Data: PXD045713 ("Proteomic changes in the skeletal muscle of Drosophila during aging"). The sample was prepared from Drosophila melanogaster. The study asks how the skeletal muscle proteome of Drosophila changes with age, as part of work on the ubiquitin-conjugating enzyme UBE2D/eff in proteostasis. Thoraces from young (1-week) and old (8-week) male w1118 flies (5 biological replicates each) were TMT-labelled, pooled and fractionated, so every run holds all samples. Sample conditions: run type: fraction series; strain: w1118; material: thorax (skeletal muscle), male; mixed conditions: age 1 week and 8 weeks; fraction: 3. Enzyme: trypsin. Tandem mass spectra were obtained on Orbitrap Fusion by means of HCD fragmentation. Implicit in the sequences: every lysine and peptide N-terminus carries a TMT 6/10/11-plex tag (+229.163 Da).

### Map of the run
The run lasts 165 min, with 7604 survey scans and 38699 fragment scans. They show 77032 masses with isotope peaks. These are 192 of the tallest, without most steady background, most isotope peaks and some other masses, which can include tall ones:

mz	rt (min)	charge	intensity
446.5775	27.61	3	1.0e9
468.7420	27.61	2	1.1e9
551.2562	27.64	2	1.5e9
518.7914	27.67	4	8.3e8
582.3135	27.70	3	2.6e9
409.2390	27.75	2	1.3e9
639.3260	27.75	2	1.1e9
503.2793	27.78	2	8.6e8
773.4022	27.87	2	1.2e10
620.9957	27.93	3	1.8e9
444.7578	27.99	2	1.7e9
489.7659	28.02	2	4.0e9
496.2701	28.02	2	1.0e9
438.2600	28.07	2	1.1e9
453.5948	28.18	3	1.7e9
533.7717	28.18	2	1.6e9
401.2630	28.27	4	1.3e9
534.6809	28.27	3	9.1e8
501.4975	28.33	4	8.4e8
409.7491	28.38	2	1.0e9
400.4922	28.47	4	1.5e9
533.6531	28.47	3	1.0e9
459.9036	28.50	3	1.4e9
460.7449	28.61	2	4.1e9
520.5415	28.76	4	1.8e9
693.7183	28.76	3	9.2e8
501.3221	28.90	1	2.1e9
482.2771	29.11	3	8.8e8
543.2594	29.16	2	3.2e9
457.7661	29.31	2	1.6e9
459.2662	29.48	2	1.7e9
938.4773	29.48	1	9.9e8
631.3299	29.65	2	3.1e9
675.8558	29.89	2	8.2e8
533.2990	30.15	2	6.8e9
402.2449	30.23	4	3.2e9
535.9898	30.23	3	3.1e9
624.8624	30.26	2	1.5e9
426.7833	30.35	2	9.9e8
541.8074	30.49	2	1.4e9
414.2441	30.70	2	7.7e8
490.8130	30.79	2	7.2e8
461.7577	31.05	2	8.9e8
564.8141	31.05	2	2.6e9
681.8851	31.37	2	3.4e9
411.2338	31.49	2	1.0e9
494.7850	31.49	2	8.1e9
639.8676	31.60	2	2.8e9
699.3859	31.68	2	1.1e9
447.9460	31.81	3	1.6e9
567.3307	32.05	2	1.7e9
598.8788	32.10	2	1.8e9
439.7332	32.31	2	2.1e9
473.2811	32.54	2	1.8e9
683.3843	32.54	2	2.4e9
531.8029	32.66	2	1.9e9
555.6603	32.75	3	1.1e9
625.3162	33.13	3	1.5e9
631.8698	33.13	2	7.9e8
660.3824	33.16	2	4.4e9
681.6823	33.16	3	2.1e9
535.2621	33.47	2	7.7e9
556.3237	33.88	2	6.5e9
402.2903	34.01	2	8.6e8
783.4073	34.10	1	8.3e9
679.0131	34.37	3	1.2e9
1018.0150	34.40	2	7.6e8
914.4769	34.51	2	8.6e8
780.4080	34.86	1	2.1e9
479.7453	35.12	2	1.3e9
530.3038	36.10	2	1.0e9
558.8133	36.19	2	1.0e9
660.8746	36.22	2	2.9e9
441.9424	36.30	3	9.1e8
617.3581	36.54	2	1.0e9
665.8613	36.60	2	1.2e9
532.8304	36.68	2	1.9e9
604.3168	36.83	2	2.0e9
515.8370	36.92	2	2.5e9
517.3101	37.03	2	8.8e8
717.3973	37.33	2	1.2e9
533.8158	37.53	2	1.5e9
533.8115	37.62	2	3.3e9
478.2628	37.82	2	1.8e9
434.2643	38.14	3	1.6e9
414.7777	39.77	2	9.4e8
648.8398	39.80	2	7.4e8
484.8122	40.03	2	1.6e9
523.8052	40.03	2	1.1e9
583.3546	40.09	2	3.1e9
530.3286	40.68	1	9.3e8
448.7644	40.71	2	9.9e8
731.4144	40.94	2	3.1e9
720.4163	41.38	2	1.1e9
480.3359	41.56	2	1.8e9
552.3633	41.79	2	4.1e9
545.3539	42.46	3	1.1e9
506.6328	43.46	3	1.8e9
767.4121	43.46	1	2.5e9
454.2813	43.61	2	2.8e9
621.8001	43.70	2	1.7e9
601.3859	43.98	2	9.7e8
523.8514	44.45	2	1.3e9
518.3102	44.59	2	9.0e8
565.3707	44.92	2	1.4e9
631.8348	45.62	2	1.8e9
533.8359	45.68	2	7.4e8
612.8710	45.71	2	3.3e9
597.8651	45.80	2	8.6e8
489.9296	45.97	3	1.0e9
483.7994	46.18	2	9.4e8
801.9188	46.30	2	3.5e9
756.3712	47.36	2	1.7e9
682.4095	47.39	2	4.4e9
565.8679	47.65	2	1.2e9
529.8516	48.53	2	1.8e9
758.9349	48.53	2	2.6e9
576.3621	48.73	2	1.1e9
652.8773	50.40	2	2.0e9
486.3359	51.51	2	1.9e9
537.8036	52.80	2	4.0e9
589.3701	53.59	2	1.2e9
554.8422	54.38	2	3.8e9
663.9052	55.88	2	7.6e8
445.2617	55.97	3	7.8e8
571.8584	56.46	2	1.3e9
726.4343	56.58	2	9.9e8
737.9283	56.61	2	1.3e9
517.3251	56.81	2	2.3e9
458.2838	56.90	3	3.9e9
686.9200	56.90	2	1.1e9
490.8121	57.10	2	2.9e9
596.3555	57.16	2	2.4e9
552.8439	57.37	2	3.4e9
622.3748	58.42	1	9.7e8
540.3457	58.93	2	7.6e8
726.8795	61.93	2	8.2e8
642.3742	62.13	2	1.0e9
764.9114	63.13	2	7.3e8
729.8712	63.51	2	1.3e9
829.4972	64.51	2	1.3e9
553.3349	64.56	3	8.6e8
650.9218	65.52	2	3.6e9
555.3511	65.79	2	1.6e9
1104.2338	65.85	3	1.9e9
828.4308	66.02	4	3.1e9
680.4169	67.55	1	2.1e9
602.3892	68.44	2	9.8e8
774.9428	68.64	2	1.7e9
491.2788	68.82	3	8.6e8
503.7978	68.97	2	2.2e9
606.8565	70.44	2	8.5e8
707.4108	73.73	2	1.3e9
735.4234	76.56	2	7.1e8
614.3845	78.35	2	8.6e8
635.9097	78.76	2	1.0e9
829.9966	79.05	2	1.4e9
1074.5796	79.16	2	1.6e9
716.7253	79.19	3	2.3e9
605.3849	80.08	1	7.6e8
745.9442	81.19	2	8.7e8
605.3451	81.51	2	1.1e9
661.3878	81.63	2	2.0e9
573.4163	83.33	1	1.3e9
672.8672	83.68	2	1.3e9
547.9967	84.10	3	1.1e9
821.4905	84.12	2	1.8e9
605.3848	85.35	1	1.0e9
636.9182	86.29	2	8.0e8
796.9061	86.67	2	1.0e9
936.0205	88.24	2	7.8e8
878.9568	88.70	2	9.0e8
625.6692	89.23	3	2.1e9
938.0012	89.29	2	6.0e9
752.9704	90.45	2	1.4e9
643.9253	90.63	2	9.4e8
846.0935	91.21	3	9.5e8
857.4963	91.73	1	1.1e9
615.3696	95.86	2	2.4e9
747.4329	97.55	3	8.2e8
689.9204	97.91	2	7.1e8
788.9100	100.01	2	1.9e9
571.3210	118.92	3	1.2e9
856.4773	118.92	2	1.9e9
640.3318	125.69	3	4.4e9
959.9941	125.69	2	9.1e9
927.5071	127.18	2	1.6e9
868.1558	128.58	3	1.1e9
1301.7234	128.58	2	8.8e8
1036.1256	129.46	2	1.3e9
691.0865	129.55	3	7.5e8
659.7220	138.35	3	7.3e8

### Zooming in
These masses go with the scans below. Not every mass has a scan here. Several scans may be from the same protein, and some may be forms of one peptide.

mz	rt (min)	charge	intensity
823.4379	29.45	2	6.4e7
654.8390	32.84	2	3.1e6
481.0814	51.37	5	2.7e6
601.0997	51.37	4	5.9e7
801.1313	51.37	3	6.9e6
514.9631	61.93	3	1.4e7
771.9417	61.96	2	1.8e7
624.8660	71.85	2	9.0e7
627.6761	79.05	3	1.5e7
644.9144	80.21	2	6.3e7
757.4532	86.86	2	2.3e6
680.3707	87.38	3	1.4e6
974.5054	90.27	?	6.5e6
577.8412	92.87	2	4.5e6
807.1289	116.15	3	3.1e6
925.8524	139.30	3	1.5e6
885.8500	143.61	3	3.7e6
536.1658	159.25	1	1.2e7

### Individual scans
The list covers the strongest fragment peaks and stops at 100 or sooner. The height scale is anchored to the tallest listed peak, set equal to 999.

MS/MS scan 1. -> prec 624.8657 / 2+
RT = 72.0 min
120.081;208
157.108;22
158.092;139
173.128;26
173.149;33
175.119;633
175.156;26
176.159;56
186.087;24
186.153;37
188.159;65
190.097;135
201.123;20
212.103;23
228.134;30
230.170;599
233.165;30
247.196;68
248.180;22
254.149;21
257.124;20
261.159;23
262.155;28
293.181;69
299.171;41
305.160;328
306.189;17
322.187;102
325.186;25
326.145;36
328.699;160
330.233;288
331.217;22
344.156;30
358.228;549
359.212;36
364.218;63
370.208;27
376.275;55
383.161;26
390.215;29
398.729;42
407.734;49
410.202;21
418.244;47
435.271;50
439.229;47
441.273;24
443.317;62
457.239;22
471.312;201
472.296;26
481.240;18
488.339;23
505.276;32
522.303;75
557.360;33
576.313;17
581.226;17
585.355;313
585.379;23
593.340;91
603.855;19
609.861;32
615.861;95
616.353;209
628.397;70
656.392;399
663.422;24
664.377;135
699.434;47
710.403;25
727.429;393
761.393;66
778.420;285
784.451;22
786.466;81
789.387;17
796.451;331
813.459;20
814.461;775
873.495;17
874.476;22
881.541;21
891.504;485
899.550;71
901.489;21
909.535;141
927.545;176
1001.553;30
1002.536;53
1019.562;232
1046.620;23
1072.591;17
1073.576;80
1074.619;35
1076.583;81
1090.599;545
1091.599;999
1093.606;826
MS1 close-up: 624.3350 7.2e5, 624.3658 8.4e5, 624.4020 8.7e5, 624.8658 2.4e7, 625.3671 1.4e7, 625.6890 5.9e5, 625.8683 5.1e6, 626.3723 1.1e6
Possible identities: {"QLNAASIFR": "confident, 99%"}
Source protein: LD37516p (Dmel\CG11771, Q9VC06)
Matched peaks: 175.119 y1, 322.187 y2, 435.271 y3, 522.303 y4, 593.340 y5, 664.377 y6, 778.420 y7, 891.504 y8, 358.228 b1, 471.312 b2, 585.355 b3, 656.392 b4, 727.429 b5, 814.461 b6, 927.545 b7, 1074.619 b8, 157.108 y1-H2O, 158.092 y1-NH3, 305.160 y2-NH3, 418.244 y3-NH3, 505.276 y4-NH3, 576.313 y5-NH3, 761.393 y7-NH3, 873.495 y8-H2O, 874.476 y8-NH3, 710.403 b5-NH3, 796.451 b6-H2O, 909.535 b7-H2O, 330.233 a1, 443.317 a2, 557.360 a3, 628.397 a4, 699.434 a5, 786.466 a6, 899.550 a7, 1046.620 a8, 615.861 precursor-H2O++, 616.353 precursor-NH3++, 173.128 internal SI-CO, 186.087 internal NA, 201.123 internal SI, 228.134 internal LN, 233.165 internal IF-CO, 257.124 internal NAA, 261.159 internal IF, 299.171 internal LNA, 344.156 internal NAAS, 370.208 internal LNAA, 120.081 immonium F, 230.170 tag ion

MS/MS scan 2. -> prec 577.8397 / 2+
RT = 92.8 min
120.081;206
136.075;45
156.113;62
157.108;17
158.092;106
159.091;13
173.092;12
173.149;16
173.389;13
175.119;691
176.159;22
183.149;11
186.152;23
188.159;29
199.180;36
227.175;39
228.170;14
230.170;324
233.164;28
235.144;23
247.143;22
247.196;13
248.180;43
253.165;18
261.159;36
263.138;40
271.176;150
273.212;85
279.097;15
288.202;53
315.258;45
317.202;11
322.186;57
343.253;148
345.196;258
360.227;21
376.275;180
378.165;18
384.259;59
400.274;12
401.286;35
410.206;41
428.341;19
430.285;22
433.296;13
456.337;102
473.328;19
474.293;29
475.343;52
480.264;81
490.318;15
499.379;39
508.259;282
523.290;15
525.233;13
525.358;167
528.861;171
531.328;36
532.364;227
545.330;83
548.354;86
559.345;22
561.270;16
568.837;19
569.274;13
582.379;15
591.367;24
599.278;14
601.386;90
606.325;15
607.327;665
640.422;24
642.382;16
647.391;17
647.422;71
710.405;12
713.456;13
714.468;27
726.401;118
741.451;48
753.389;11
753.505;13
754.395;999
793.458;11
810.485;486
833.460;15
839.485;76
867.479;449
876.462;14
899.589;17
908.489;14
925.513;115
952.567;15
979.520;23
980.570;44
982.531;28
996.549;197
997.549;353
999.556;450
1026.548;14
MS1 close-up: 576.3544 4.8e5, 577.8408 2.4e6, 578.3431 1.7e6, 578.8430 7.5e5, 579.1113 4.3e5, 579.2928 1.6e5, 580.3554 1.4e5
Possible identities: {"DYVFLLR": "confident, 99%"}
Source protein: Clathrin heavy chain (Chc, P29742)
Matched peaks: 175.119 y1, 288.202 y2, 401.286 y3, 548.354 y4, 647.422 y5, 810.485 y6, 345.196 b1, 508.259 b2, 607.327 b3, 754.395 b4, 867.479 b5, 980.570 b6, 157.108 y1-H2O, 158.092 y1-NH3, 271.176 y2-NH3, 384.259 y3-NH3, 531.328 y4-NH3, 793.458 y6-NH3, 317.202 a1, 480.264 a2, 726.401 a4, 839.485 a5, 952.567 a6, 568.837 precursor-H2O++, 199.180 internal LL-CO, 227.175 internal LL, 233.164 internal FL-CO, 235.144 internal YV-CO, 247.143 internal VF, 261.159 internal FL, 263.138 internal YV, 360.227 internal VFL, 410.206 internal YVF, 523.290 internal YVFL, 120.081 immonium F, 136.075 immonium Y, 230.170 tag ion

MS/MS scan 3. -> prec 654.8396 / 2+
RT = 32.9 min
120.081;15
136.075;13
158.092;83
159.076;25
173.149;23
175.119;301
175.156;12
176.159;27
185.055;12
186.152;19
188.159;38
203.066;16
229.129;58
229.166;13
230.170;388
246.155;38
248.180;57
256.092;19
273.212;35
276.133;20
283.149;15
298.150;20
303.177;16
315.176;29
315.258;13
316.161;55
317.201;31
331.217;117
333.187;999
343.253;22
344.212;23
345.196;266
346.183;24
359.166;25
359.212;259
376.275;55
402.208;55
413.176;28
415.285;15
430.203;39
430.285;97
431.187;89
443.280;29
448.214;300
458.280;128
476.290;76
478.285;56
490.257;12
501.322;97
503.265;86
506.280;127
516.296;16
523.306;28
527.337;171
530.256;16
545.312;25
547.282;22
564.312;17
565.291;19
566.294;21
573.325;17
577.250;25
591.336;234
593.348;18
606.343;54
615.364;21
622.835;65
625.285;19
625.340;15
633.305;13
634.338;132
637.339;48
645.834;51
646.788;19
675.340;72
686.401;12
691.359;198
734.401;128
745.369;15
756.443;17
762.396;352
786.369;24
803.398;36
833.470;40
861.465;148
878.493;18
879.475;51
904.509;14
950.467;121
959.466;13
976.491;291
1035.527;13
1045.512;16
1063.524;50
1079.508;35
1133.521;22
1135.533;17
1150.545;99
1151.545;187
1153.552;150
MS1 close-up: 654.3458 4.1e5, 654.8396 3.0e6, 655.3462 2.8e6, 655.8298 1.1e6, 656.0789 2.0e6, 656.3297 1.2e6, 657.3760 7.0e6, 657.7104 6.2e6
Possible identities: {"EFQGAVDSAR": "confident, 99%"}
Source protein: Clathrin heavy chain (Chc, P29742)
Matched peaks: 175.119 y1, 246.155 y2, 333.187 y3, 448.214 y4, 547.282 y5, 675.340 y7, 803.398 y8, 950.467 y9, 359.212 b1, 506.280 b2, 634.338 b3, 691.359 b4, 762.396 b5, 861.465 b6, 976.491 b7, 1063.524 b8, 158.092 y1-NH3, 229.129 y2-NH3, 315.176 y3-H2O, 316.161 y3-NH3, 430.203 y4-H2O, 431.187 y4-NH3, 530.256 y5-NH3, 786.369 y8-NH3, 745.369 b5-NH3, 959.466 b7-NH3, 1045.512 b8-H2O, 331.217 a1, 478.285 a2, 606.343 a3, 734.401 a5, 833.470 a6, 1035.527 a8, 645.834 precursor-H2O++, 159.076 internal SA, 185.055 internal DS-H2O, 203.066 internal DS, 276.133 internal FQ, 120.081 immonium F, 230.170 tag ion

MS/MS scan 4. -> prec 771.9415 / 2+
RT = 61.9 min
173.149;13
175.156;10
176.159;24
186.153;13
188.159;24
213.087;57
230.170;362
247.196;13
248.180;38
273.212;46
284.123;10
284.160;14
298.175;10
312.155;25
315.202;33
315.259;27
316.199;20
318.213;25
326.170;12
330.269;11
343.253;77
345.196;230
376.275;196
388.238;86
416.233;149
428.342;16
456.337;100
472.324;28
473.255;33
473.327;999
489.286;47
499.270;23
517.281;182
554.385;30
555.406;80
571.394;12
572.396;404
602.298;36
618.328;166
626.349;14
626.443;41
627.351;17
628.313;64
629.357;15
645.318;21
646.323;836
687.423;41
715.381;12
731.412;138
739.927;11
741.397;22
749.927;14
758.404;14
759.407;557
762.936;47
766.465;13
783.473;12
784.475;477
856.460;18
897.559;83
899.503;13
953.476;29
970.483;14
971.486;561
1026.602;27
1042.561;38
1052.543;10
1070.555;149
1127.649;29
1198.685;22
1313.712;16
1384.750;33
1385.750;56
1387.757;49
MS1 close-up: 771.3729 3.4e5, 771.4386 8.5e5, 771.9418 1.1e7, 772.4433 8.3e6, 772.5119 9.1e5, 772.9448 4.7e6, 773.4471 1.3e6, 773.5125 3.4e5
Possible identities: {"DATELPDVPK": "confident, 99%"}
Source protein: Probable 26S proteasome non-ATPase regulatory subunit 3 (Rpn3, P25161)
Matched peaks: 376.275 y1, 473.327 y2, 572.396 y3, 687.423 y4, 784.475 y5, 897.559 y6, 1026.602 y7, 1127.649 y8, 1198.685 y9, 345.196 b1, 416.233 b2, 517.281 b3, 646.323 b4, 759.407 b5, 856.460 b6, 971.486 b7, 1070.555 b8, 554.385 y3-H2O, 766.465 y5-H2O, 499.270 b3-H2O, 628.313 b4-H2O, 741.397 b5-H2O, 953.476 b7-H2O, 1052.543 b8-H2O, 388.238 a2, 489.286 a3, 618.328 a4, 731.412 a5, 1042.561 a8, 762.936 precursor-H2O++, 213.087 internal PD, 312.155 internal PDV, 326.170 internal LPD, 230.170 tag ion

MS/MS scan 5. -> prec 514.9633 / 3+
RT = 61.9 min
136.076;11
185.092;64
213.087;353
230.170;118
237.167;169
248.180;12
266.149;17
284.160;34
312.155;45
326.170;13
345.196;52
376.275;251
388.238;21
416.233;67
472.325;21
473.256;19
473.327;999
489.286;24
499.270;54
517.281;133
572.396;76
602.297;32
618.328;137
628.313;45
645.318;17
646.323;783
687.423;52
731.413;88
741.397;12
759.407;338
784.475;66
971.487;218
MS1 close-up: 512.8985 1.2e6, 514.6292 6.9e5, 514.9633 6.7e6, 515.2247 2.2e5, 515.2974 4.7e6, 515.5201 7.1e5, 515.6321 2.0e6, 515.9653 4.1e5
Same neutral mass as scan 4, at another charge and at about the same time. Shared peaks include scan 4's b4, b5, b7, y1, y2, y3, y4 and y5.
Possible identities: {"DATELPDVPK": "confident, 99%"}
Source protein: Probable 26S proteasome non-ATPase regulatory subunit 3 (Rpn3, P25161)
Matched peaks: 376.275 y1, 473.327 y2, 237.167 y2++, 572.396 y3, 687.423 y4, 784.475 y5, 345.196 b1, 416.233 b2, 517.281 b3, 646.323 b4, 759.407 b5, 971.487 b7, 499.270 b3-H2O, 628.313 b4-H2O, 741.397 b5-H2O, 388.238 a2, 489.286 a3, 618.328 a4, 731.413 a5, 185.092 internal PD-CO, 213.087 internal PD, 312.155 internal PDV, 326.170 internal LPD, 230.170 tag ion

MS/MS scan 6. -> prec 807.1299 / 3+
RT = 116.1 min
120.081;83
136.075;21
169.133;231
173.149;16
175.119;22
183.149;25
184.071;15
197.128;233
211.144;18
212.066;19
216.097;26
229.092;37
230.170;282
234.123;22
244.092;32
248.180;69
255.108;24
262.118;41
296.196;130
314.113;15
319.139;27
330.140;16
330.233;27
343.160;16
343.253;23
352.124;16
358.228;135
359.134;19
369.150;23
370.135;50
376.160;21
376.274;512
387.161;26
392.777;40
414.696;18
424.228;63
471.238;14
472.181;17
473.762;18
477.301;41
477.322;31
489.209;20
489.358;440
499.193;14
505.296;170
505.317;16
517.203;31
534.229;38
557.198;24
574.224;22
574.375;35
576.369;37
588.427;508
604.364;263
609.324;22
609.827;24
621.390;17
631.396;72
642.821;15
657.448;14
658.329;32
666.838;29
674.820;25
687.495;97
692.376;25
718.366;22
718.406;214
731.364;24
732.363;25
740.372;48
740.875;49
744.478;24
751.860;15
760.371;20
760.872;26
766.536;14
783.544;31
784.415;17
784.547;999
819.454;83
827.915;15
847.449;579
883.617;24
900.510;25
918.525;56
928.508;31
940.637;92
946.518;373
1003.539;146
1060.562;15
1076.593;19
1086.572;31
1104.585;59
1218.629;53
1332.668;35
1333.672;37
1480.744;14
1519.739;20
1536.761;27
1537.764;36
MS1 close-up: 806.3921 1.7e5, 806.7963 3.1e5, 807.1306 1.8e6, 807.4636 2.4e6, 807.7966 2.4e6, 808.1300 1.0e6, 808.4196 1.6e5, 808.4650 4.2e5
Possible identities: {"QFVNEVGTNNFGVPVVIK": "confident, 99%"}
Source protein: Large ribosomal subunit protein uL3m (mRpL3, Q8MRV7)
Matched peaks: 376.274 y1, 489.358 y2, 588.427 y3, 687.495 y4, 784.547 y5, 392.777 y5++, 883.617 y6, 940.637 y7, 358.228 b1, 505.296 b2, 604.364 b3, 718.406 b4, 847.449 b5, 946.518 b6, 1003.539 b7, 1104.585 b8, 1218.629 b9, 1332.668 b10, 1536.761 b12, 928.508 b6-H2O, 1086.572 b8-H2O, 1519.739 b12-NH3, 330.233 a1, 477.301 a2, 576.369 a3, 819.454 a5, 918.525 a6, 1076.593 a8, 169.133 internal VP-CO, 197.128 internal VP, 216.097 internal TN, 229.092 internal NN, 234.123 internal NF-CO, 244.092 internal NE, 262.118 internal NF, 296.196 internal VPV, 319.139 internal NFG, 330.140 internal TNN, 343.160 internal VNE, 376.160 internal NNF, 387.161 internal GTNN, 120.081 immonium F, 230.170 tag ion, 1333.672 b10 iso1, 1537.764 b12 iso1

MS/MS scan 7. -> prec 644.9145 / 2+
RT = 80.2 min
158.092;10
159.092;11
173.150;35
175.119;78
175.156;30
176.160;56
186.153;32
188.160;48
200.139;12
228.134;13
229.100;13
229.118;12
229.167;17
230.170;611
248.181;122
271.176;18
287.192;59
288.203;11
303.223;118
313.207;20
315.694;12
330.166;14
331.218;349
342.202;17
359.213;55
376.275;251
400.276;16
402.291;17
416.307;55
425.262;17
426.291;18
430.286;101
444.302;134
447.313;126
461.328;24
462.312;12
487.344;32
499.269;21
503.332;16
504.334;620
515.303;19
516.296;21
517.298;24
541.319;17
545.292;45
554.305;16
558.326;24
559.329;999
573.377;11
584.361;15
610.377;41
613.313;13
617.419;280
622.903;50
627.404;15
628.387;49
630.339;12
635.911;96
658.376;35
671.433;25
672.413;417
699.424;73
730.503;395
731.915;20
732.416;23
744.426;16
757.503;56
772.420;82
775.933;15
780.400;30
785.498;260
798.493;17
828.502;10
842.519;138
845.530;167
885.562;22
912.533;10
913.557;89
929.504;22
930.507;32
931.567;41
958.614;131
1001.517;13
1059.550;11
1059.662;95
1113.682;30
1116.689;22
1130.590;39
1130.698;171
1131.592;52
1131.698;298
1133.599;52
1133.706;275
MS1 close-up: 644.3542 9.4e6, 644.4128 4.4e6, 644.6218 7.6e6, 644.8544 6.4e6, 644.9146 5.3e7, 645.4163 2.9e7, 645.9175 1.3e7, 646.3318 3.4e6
Possible identities: {"TLDLIGAK": "confident, 99%"}
Source protein: Probable 26S proteasome non-ATPase regulatory subunit 3 (Rpn3, P25161)
Matched peaks: 376.275 y1, 447.313 y2, 504.334 y3, 617.419 y4, 730.503 y5, 845.530 y6, 958.614 y7, 331.218 b1, 444.302 b2, 559.329 b3, 672.413 b4, 785.498 b5, 842.519 b6, 913.557 b7, 430.286 y2-NH3, 828.502 y6-NH3, 426.291 b2-H2O, 541.319 b3-H2O, 303.223 a1, 416.307 a2, 757.503 a5, 885.562 a7, 635.911 precursor-H2O++, 229.118 internal LD, 342.202 internal LDL, 230.170 tag ion

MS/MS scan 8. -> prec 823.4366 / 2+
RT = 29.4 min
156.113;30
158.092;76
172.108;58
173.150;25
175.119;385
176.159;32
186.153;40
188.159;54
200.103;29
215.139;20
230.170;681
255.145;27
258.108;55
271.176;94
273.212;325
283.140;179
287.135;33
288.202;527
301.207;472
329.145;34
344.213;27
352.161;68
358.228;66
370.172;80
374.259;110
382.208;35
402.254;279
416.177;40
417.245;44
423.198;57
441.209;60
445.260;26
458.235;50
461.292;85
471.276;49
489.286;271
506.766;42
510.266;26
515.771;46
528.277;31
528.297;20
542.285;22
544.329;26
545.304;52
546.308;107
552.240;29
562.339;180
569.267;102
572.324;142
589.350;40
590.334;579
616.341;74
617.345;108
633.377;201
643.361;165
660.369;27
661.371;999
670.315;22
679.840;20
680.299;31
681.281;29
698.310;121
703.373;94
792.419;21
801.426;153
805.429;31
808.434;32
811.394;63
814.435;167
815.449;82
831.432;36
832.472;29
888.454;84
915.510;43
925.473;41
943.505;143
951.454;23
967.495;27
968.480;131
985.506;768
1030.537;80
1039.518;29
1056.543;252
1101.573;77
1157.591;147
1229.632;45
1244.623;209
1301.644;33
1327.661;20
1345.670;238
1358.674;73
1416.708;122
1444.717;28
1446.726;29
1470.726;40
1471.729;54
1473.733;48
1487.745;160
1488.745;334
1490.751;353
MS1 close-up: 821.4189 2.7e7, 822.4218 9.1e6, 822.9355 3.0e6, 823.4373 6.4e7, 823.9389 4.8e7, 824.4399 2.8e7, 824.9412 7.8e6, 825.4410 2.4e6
Possible identities: {"ATSTAPGQSAQEIR": "confident, 99%"}
Source protein: isoleucine--tRNA ligase (CG5414-RA, C4XVL0)
Matched peaks: 175.119 y1, 288.202 y2, 417.245 y3, 545.304 y4, 616.341 y5, 703.373 y6, 831.432 y7, 888.454 y8, 985.506 y9, 1056.543 y10, 1157.591 y11, 1244.623 y12, 1345.670 y13, 301.207 b1, 402.254 b2, 489.286 b3, 590.334 b4, 661.371 b5, 815.449 b7, 943.505 b8, 1030.537 b9, 1101.573 b10, 1229.632 b11, 1358.674 b12, 158.092 y1-NH3, 271.176 y2-NH3, 528.277 y4-NH3, 967.495 y9-H2O, 968.480 y9-NH3, 1039.518 y10-NH3, 1327.661 y13-H2O, 471.276 b3-H2O, 572.324 b4-H2O, 643.361 b5-H2O, 273.212 a1, 374.259 a2, 461.292 a3, 562.339 a4, 633.377 a5, 915.510 a8, 814.435 precursor-H2O++, 172.108 internal AQ-CO, 200.103 internal AQ, 258.108 internal QE, 283.140 internal PGQ, 287.135 internal QSA, 329.145 internal AQE, 370.172 internal PGQS, 416.177 internal SAQE, 441.209 internal PGQSA, 569.267 internal PGQSAQ, 230.170 tag ion

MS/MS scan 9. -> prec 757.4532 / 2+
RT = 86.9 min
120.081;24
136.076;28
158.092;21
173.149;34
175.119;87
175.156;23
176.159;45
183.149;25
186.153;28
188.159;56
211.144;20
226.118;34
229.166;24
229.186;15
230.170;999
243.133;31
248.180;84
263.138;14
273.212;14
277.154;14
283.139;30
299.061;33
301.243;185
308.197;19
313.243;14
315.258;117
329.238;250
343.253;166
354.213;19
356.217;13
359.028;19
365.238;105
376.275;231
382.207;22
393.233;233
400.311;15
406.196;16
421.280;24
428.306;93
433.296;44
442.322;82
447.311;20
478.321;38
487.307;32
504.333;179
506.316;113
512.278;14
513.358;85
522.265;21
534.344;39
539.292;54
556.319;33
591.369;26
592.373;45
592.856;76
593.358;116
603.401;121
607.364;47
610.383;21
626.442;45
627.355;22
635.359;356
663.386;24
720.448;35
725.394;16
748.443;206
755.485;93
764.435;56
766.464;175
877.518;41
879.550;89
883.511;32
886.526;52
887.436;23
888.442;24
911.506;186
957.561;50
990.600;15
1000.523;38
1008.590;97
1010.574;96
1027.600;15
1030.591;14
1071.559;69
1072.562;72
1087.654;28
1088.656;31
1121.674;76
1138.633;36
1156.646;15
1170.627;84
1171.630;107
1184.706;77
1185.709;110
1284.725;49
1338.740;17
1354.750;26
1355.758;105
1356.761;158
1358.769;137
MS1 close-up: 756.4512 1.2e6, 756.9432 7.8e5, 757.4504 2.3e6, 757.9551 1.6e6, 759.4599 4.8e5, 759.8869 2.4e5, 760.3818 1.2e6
Possible identities: {"YIEIYVQK": "confident, 99%"}
Source protein: Clathrin heavy chain (Chc, P29742)
Matched peaks: 376.275 y1, 504.333 y2, 603.401 y3, 766.464 y4, 879.550 y5, 1008.590 y6, 1121.674 y7, 393.233 b1, 506.316 b2, 635.359 b3, 748.443 b4, 911.506 b5, 1010.574 b6, 1138.633 b7, 487.307 y2-NH3, 365.238 a1, 478.321 a2, 607.364 a3, 720.448 a4, 883.511 a5, 356.217 internal IEI, 406.196 internal EIY, 136.076 immonium Y, 230.170 tag ion
Further peaks fit a co-eluting peptide: IVALEMAPQGVR (2+, m/z 756.94): 175.119 y1, 442.322 b2, 513.358 b3, 556.319 y5, 626.442 b4, 627.355 y6, 755.485 b5, 886.526 b6, 887.436 y8, 957.561 b7, 1000.523 y9, 1071.559 y10, 1170.627 y11

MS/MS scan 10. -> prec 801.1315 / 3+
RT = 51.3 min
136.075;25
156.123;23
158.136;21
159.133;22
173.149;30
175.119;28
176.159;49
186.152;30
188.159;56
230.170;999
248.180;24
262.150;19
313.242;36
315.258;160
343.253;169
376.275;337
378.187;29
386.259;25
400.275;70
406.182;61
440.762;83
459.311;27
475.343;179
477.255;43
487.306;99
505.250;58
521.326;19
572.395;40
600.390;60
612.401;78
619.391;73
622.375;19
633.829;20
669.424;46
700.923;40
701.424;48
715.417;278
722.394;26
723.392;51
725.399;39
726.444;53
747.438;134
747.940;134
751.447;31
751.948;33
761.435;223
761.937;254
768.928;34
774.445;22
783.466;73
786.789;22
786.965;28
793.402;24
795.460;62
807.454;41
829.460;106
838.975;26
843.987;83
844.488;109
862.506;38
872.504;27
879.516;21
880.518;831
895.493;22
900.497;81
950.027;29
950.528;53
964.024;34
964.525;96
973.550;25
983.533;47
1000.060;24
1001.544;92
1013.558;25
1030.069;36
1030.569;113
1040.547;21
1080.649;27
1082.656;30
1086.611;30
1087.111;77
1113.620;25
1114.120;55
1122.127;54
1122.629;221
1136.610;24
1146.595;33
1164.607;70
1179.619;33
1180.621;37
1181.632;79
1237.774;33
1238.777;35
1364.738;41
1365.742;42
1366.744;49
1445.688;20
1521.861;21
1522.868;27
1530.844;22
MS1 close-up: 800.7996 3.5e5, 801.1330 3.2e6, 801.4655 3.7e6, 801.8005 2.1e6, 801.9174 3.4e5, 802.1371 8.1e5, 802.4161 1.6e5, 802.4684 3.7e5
Possible identities: {"IGSLDNATYKPGGGHVK": "confident, 99%"}
Source protein: Microtubule-associated protein (tau, A0A6H2EDU2)
Matched peaks: 376.275 y1, 475.343 y2, 612.401 y3, 669.424 y4, 726.444 y5, 783.466 y6, 880.518 y7, 440.762 y7++, 1237.774 y8, 619.391 y8++, 700.923 y9++, 751.447 y10++, 786.965 y11++, 843.987 y12++, 1030.069 y16++, 343.253 b1, 400.275 b2, 487.306 b3, 600.390 b4, 715.417 b5, 829.460 b6, 900.497 b7, 1001.544 b8, 1164.607 b9, 1521.861 b10, 761.435 b10++, 895.493 b14++, 964.024 b15++, 1013.558 b16++, 983.533 b8-H2O, 1146.595 b9-H2O, 315.258 a1, 459.311 a3, 572.395 a4, 872.504 a7, 973.550 a8, 1136.610 a9, 795.460 precursor-NH3+++, 406.182 internal PGGGH, 505.250 internal PGGGHV, 521.326 internal YK, 622.375 internal TYK, 136.075 immonium Y, 230.170 tag ion, 701.424 y9++ iso1, 751.948 y10++ iso1, 761.937 b10++ iso1, 844.488 y12++ iso1, 1238.777 y8 iso1, 1522.868 b10 iso1

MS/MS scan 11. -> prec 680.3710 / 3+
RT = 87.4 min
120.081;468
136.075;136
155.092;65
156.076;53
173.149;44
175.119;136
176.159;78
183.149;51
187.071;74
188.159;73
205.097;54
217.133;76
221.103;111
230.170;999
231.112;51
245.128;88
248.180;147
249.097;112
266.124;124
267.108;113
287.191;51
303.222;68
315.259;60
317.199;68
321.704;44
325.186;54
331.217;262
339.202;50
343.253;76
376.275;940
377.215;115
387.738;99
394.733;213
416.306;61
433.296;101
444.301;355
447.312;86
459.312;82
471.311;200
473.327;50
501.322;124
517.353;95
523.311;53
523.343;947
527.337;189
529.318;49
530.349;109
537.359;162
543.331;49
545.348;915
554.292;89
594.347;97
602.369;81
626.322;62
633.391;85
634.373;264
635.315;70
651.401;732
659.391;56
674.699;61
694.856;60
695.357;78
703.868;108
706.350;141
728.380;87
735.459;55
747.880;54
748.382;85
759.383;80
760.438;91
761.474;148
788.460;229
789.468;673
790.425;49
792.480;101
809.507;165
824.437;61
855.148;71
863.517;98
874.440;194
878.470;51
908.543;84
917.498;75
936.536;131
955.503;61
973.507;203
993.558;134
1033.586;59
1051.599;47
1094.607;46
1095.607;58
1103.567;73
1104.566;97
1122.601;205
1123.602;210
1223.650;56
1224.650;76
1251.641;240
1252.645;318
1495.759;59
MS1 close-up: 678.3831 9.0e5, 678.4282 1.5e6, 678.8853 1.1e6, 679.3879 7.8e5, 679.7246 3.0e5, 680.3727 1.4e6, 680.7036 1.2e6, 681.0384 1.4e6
Possible identities: {"TLTPFFGEEHQFK": "confident, 99%"}
Source protein: GTPase-activating protein (RasGAP1, P48423)
Matched peaks: 376.275 y1, 523.343 y2, 651.401 y3, 788.460 y4, 394.733 y4++, 917.498 y5, 1103.567 y7, 747.880 y10++, 331.217 b1, 444.301 b2, 545.348 b3, 789.468 b5, 936.536 b6, 993.558 b7, 1122.601 b8, 1251.641 b9, 694.856 b10++, 633.391 y3-H2O, 634.373 y3-NH3, 527.337 b3-H2O, 303.222 a1, 416.306 a2, 517.353 a3, 761.474 a5, 908.543 a6, 1094.607 a8, 1223.650 a9, 674.699 precursor-NH3+++, 187.071 internal GE, 205.097 internal FG, 217.133 internal PF-CO, 245.128 internal PF, 249.097 internal EH-H2O, 266.124 internal HQ, 267.108 internal EH, 120.081 immonium F, 230.170 tag ion, 695.357 b10++ iso1, 748.382 y10++ iso1, 1095.607 a8 iso1, 1104.566 y7 iso1, 1123.602 b8 iso1, 1224.650 a9 iso1, 1252.645 b9 iso1

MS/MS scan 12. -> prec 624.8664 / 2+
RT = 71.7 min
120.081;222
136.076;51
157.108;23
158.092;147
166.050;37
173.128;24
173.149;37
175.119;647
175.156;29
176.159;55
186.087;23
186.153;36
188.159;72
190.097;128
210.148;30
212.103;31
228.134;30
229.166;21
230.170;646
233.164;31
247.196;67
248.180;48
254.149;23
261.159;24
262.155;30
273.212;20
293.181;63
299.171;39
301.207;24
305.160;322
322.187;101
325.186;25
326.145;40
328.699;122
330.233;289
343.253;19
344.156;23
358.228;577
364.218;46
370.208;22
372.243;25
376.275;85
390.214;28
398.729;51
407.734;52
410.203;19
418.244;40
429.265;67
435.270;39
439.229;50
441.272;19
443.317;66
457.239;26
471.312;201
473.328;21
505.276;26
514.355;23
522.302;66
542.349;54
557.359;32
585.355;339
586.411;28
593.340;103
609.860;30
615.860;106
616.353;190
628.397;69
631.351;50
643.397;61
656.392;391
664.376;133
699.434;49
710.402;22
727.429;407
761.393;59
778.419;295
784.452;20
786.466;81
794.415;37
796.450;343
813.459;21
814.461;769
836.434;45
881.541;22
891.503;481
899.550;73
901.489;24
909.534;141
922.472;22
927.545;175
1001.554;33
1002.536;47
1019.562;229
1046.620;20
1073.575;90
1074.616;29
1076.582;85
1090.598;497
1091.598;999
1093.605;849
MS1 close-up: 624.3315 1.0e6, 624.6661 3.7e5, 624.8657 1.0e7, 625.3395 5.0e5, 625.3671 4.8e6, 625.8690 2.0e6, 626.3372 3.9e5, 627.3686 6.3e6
The same precursor as scan 1 and at about the same time. The peaks in common include that scan's y1, y2, y3, y4, y5, y6, y7 and y8.
Possible identities: {"QLNAASIFR": "confident, 99%"}
Source protein: LD37516p (Dmel\CG11771, Q9VC06)
Matched peaks: 175.119 y1, 322.187 y2, 435.270 y3, 522.302 y4, 593.340 y5, 664.376 y6, 778.419 y7, 891.503 y8, 358.228 b1, 471.312 b2, 585.355 b3, 656.392 b4, 727.429 b5, 814.461 b6, 927.545 b7, 1074.616 b8, 157.108 y1-H2O, 158.092 y1-NH3, 305.160 y2-NH3, 418.244 y3-NH3, 505.276 y4-NH3, 761.393 y7-NH3, 710.402 b5-NH3, 796.450 b6-H2O, 909.534 b7-H2O, 330.233 a1, 443.317 a2, 557.359 a3, 628.397 a4, 699.434 a5, 786.466 a6, 899.550 a7, 1046.620 a8, 615.860 precursor-H2O++, 616.353 precursor-NH3++, 186.087 internal NA, 228.134 internal LN, 233.164 internal IF-CO, 261.159 internal IF, 299.171 internal LNA, 344.156 internal NAAS, 370.208 internal LNAA, 120.081 immonium F, 230.170 tag ion

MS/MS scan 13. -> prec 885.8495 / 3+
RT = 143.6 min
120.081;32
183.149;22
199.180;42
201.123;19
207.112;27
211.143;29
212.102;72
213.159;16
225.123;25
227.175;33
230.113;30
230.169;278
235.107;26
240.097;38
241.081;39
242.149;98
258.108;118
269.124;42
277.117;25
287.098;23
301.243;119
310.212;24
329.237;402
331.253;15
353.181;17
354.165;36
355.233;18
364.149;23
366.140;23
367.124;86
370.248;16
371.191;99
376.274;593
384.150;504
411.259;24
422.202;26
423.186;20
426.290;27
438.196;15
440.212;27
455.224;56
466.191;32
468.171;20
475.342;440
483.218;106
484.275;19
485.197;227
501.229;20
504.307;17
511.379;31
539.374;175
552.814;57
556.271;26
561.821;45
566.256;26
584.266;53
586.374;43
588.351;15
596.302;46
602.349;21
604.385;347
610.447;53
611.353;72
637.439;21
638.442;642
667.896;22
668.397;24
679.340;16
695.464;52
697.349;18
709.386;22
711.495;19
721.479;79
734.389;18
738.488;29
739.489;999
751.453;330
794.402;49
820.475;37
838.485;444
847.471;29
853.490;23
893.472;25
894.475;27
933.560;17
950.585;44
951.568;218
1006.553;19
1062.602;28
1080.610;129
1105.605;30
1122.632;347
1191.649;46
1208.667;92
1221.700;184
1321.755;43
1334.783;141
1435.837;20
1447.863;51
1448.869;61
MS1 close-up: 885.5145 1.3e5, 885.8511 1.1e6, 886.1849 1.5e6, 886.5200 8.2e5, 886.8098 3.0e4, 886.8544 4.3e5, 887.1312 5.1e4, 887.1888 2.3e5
Possible identities: {"VPLVTPNGDVLLQELSFEVK": "confident, 99%"}
Source protein: ATP-binding cassette sub-family D member 3 (Abcd3, Q9VWC8)
Matched peaks: 376.274 y1, 475.342 y2, 604.385 y3, 751.453 y4, 838.485 y5, 951.568 y6, 1080.610 y7, 1208.667 y8, 1321.755 y9, 329.237 b1, 426.290 b2, 539.374 b3, 638.442 b4, 739.489 b5, 950.585 b7, 1122.632 b9, 1221.700 b10, 1334.783 b11, 1447.863 b12, 586.374 y3-H2O, 820.475 y5-H2O, 1062.602 y7-H2O, 1191.649 y8-NH3, 721.479 b5-H2O, 933.560 b7-NH3, 1105.605 b9-NH3, 301.243 a1, 511.379 a3, 610.447 a4, 711.495 a5, 183.149 internal PL-CO, 199.180 internal LL-CO, 201.123 internal VT, 207.112 internal SF-CO, 211.143 internal PL, 212.102 internal PN, 213.159 internal LV, 227.175 internal LL, 230.113 internal QE-CO, 235.107 internal SF, 240.097 internal QE-H2O, 242.149 internal LQ, 258.108 internal QE, 269.124 internal PNG, 277.117 internal FE, 287.098 internal NGD, 310.212 internal PLV, 353.181 internal LQE-H2O, 355.233 internal LLQ, 364.149 internal SFE, 371.191 internal LQE, 384.150 internal PNGD, 411.259 internal PLVT, 483.218 internal PNGDV, 484.275 internal LLQE, 596.302 internal PNGDVL, 120.081 immonium F, 230.169 tag ion, 1448.869 b12 iso1

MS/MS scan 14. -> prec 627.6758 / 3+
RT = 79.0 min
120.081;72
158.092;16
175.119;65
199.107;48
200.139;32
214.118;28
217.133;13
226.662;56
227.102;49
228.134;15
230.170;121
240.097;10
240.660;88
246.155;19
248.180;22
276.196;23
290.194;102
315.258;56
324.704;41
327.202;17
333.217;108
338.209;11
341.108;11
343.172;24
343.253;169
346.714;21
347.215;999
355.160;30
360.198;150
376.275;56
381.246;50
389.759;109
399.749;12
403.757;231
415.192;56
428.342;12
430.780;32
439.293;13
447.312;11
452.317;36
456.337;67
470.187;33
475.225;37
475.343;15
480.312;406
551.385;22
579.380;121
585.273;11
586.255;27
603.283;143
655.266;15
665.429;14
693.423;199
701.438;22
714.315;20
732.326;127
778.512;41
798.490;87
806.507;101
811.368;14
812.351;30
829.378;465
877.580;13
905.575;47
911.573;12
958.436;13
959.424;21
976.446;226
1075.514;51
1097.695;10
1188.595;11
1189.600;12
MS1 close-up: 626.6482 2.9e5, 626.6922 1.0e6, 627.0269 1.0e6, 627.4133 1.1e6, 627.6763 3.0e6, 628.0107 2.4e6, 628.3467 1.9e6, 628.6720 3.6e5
Possible identities: {"LHVNLVFPEQDNAR": "confident, 99%"}
Source protein: Cysteine and histidine-rich domain-containing protein morgana (mora, Q9VCC0)
Matched peaks: 175.119 y1, 246.155 y2, 360.198 y3, 475.225 y4, 603.283 y5, 732.326 y6, 829.378 y7, 415.192 y7++, 976.446 y8, 1075.514 y9, 1188.595 y10, 343.253 b1, 480.312 b2, 240.660 b2++, 579.380 b3, 290.194 b3++, 693.423 b4, 347.215 b4++, 806.507 b5, 403.757 b5++, 905.575 b6, 158.092 y1-NH3, 343.172 y3-NH3, 585.273 y5-H2O, 586.255 y5-NH3, 714.315 y6-H2O, 811.368 y7-H2O, 812.351 y7-NH3, 958.436 y8-H2O, 959.424 y8-NH3, 338.209 b4-H2O++, 315.258 a1, 452.317 a2, 551.385 a3, 665.429 a4, 778.512 a5, 877.580 a6, 199.107 internal PE-CO, 200.139 internal NL-CO, 214.118 internal VN, 227.102 internal PE, 228.134 internal NL, 327.202 internal VNL, 355.160 internal PEQ, 470.187 internal PEQD, 655.266 internal PEQDNA, 120.081 immonium F, 230.170 tag ion, 1189.600 y10 iso1

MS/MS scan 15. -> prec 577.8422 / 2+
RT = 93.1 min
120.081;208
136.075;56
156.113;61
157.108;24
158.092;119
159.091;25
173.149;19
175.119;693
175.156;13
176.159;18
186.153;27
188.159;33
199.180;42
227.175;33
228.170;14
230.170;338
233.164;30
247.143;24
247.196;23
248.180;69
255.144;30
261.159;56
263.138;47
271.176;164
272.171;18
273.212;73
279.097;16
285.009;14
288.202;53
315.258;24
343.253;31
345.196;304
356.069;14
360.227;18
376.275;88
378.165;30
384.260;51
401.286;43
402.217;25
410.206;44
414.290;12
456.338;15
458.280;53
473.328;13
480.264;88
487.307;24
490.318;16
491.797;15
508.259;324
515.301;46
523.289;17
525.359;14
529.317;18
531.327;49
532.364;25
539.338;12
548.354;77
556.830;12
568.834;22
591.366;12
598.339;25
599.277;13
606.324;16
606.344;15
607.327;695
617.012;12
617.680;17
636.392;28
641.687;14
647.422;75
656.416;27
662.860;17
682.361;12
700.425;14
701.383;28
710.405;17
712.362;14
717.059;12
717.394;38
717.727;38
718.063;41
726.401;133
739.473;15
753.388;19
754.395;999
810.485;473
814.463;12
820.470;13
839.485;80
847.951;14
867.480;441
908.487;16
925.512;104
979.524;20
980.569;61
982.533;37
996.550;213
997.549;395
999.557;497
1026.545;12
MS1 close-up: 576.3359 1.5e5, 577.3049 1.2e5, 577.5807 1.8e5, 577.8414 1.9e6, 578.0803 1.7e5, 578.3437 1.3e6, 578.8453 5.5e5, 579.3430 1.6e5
The same precursor as scan 2 and at about the same time. Recurring here: scan 2's b5, b6, y1, y2, y3, y4, y5 and y6.
Possible identities: {"DYVFLLR": "confident, 99%"}
Source protein: Clathrin heavy chain (Chc, P29742)
Matched peaks: 175.119 y1, 288.202 y2, 401.286 y3, 548.354 y4, 647.422 y5, 810.485 y6, 345.196 b1, 508.259 b2, 607.327 b3, 754.395 b4, 867.480 b5, 980.569 b6, 157.108 y1-H2O, 158.092 y1-NH3, 271.176 y2-NH3, 384.260 y3-NH3, 531.327 y4-NH3, 480.264 a2, 726.401 a4, 839.485 a5, 568.834 precursor-H2O++, 199.180 internal LL-CO, 227.175 internal LL, 233.164 internal FL-CO, 247.143 internal VF, 261.159 internal FL, 263.138 internal YV, 360.227 internal VFL, 410.206 internal YVF, 523.289 internal YVFL, 120.081 immonium F, 136.075 immonium Y, 230.170 tag ion

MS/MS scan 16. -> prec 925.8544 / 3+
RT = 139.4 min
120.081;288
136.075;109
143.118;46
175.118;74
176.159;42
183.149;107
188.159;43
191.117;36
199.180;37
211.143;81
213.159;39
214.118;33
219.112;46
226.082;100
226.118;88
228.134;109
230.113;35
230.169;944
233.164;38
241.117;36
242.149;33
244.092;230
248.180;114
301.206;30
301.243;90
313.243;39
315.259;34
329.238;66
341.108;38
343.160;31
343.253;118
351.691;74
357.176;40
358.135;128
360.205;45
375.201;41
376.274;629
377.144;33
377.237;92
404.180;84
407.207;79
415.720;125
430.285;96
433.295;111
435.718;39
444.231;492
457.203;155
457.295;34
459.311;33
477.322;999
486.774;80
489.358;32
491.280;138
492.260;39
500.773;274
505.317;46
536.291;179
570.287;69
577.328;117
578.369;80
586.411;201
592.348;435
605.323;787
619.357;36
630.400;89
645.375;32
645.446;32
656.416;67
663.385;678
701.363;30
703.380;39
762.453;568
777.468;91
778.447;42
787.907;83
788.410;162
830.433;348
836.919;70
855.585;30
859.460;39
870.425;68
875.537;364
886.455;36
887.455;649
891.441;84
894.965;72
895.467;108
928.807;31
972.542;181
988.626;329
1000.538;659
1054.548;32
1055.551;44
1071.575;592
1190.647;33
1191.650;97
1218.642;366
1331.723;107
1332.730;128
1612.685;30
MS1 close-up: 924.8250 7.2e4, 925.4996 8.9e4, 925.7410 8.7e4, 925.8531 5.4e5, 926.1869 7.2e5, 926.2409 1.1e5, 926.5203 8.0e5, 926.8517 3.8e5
Possible identities: {"FNNPQGIAFLNENVLIVADTK": "confident, 99%"}
Source protein: RE33981p (anon-EST:Posey268, Q9W5T4)
Matched peaks: 376.274 y1, 477.322 y2, 592.348 y3, 663.385 y4, 762.453 y5, 875.537 y6, 988.626 y7, 377.237 b1, 491.280 b2, 605.323 b3, 830.433 b5, 887.455 b6, 1000.538 b7, 1071.575 b8, 1218.642 b9, 1331.723 b10, 459.311 y2-H2O, 645.375 y4-H2O, 1191.650 y20-NH3++, 870.425 b6-NH3, 1054.548 b8-NH3, 577.328 a3, 859.460 a6, 972.542 a7, 1190.647 a9, 191.117 internal AF-CO, 213.159 internal VL, 214.118 internal NV, 219.112 internal AF, 226.082 internal NE-H2O, 226.118 internal PQ, 228.134 internal LN, 242.149 internal GIA, 244.092 internal NE, 343.160 internal ENV, 357.176 internal LNE, 358.135 internal NEN, 375.201 internal FLN, 457.203 internal NENV, 120.081 immonium F, 230.169 tag ion, 1332.730 b10 iso1

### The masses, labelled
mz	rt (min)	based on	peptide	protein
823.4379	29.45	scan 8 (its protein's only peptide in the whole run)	ATSTAPGQSAQEIR	isoleucine--tRNA ligase (C4XVL0) (rests on one peptide)
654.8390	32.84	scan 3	EFQGAVDSAR	Chc
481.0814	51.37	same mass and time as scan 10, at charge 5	IGSLDNATYKPGGGHVK	tau
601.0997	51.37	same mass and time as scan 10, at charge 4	IGSLDNATYKPGGGHVK	tau
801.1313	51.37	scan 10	IGSLDNATYKPGGGHVK	tau
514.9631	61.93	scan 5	DATELPDVPK	Rpn3
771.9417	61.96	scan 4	DATELPDVPK	Rpn3
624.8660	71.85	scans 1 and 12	QLNAASIFR	LD37516p (Q9VC06)
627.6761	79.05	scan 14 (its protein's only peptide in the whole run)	LHVNLVFPEQDNAR	mora (rests on one peptide)
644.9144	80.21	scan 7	TLDLIGAK	Rpn3
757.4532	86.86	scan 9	YIEIYVQK	Chc
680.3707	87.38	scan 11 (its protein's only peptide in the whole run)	TLTPFFGEEHQFK	RasGAP1 (rests on one peptide)
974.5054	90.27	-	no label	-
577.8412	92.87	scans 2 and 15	DYVFLLR	Chc
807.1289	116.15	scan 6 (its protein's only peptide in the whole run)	QFVNEVGTNNFGVPVVIK	mRpL3 (rests on one peptide)
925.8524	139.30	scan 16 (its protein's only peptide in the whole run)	FNNPQGIAFLNENVLIVADTK	anon-EST:Posey268 (rests on one peptide)
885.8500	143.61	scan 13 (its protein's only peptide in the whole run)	VPLVTPNGDVLLQELSFEVK	Abcd3 (rests on one peptide)
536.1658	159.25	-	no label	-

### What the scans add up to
- Scans 2, 3, 9 and 15: 3 peptides of Clathrin heavy chain (Chc, P29742). These scans cover residues 514-520, 800-807 and 1237-1246 of its 1678 residues.
- Scans 4, 5 and 7: 2 peptides of Probable 26S proteasome non-ATPase regulatory subunit 3 (Rpn3, P25161). These scans cover residues 103-112 and 163-170 of its 494 residues.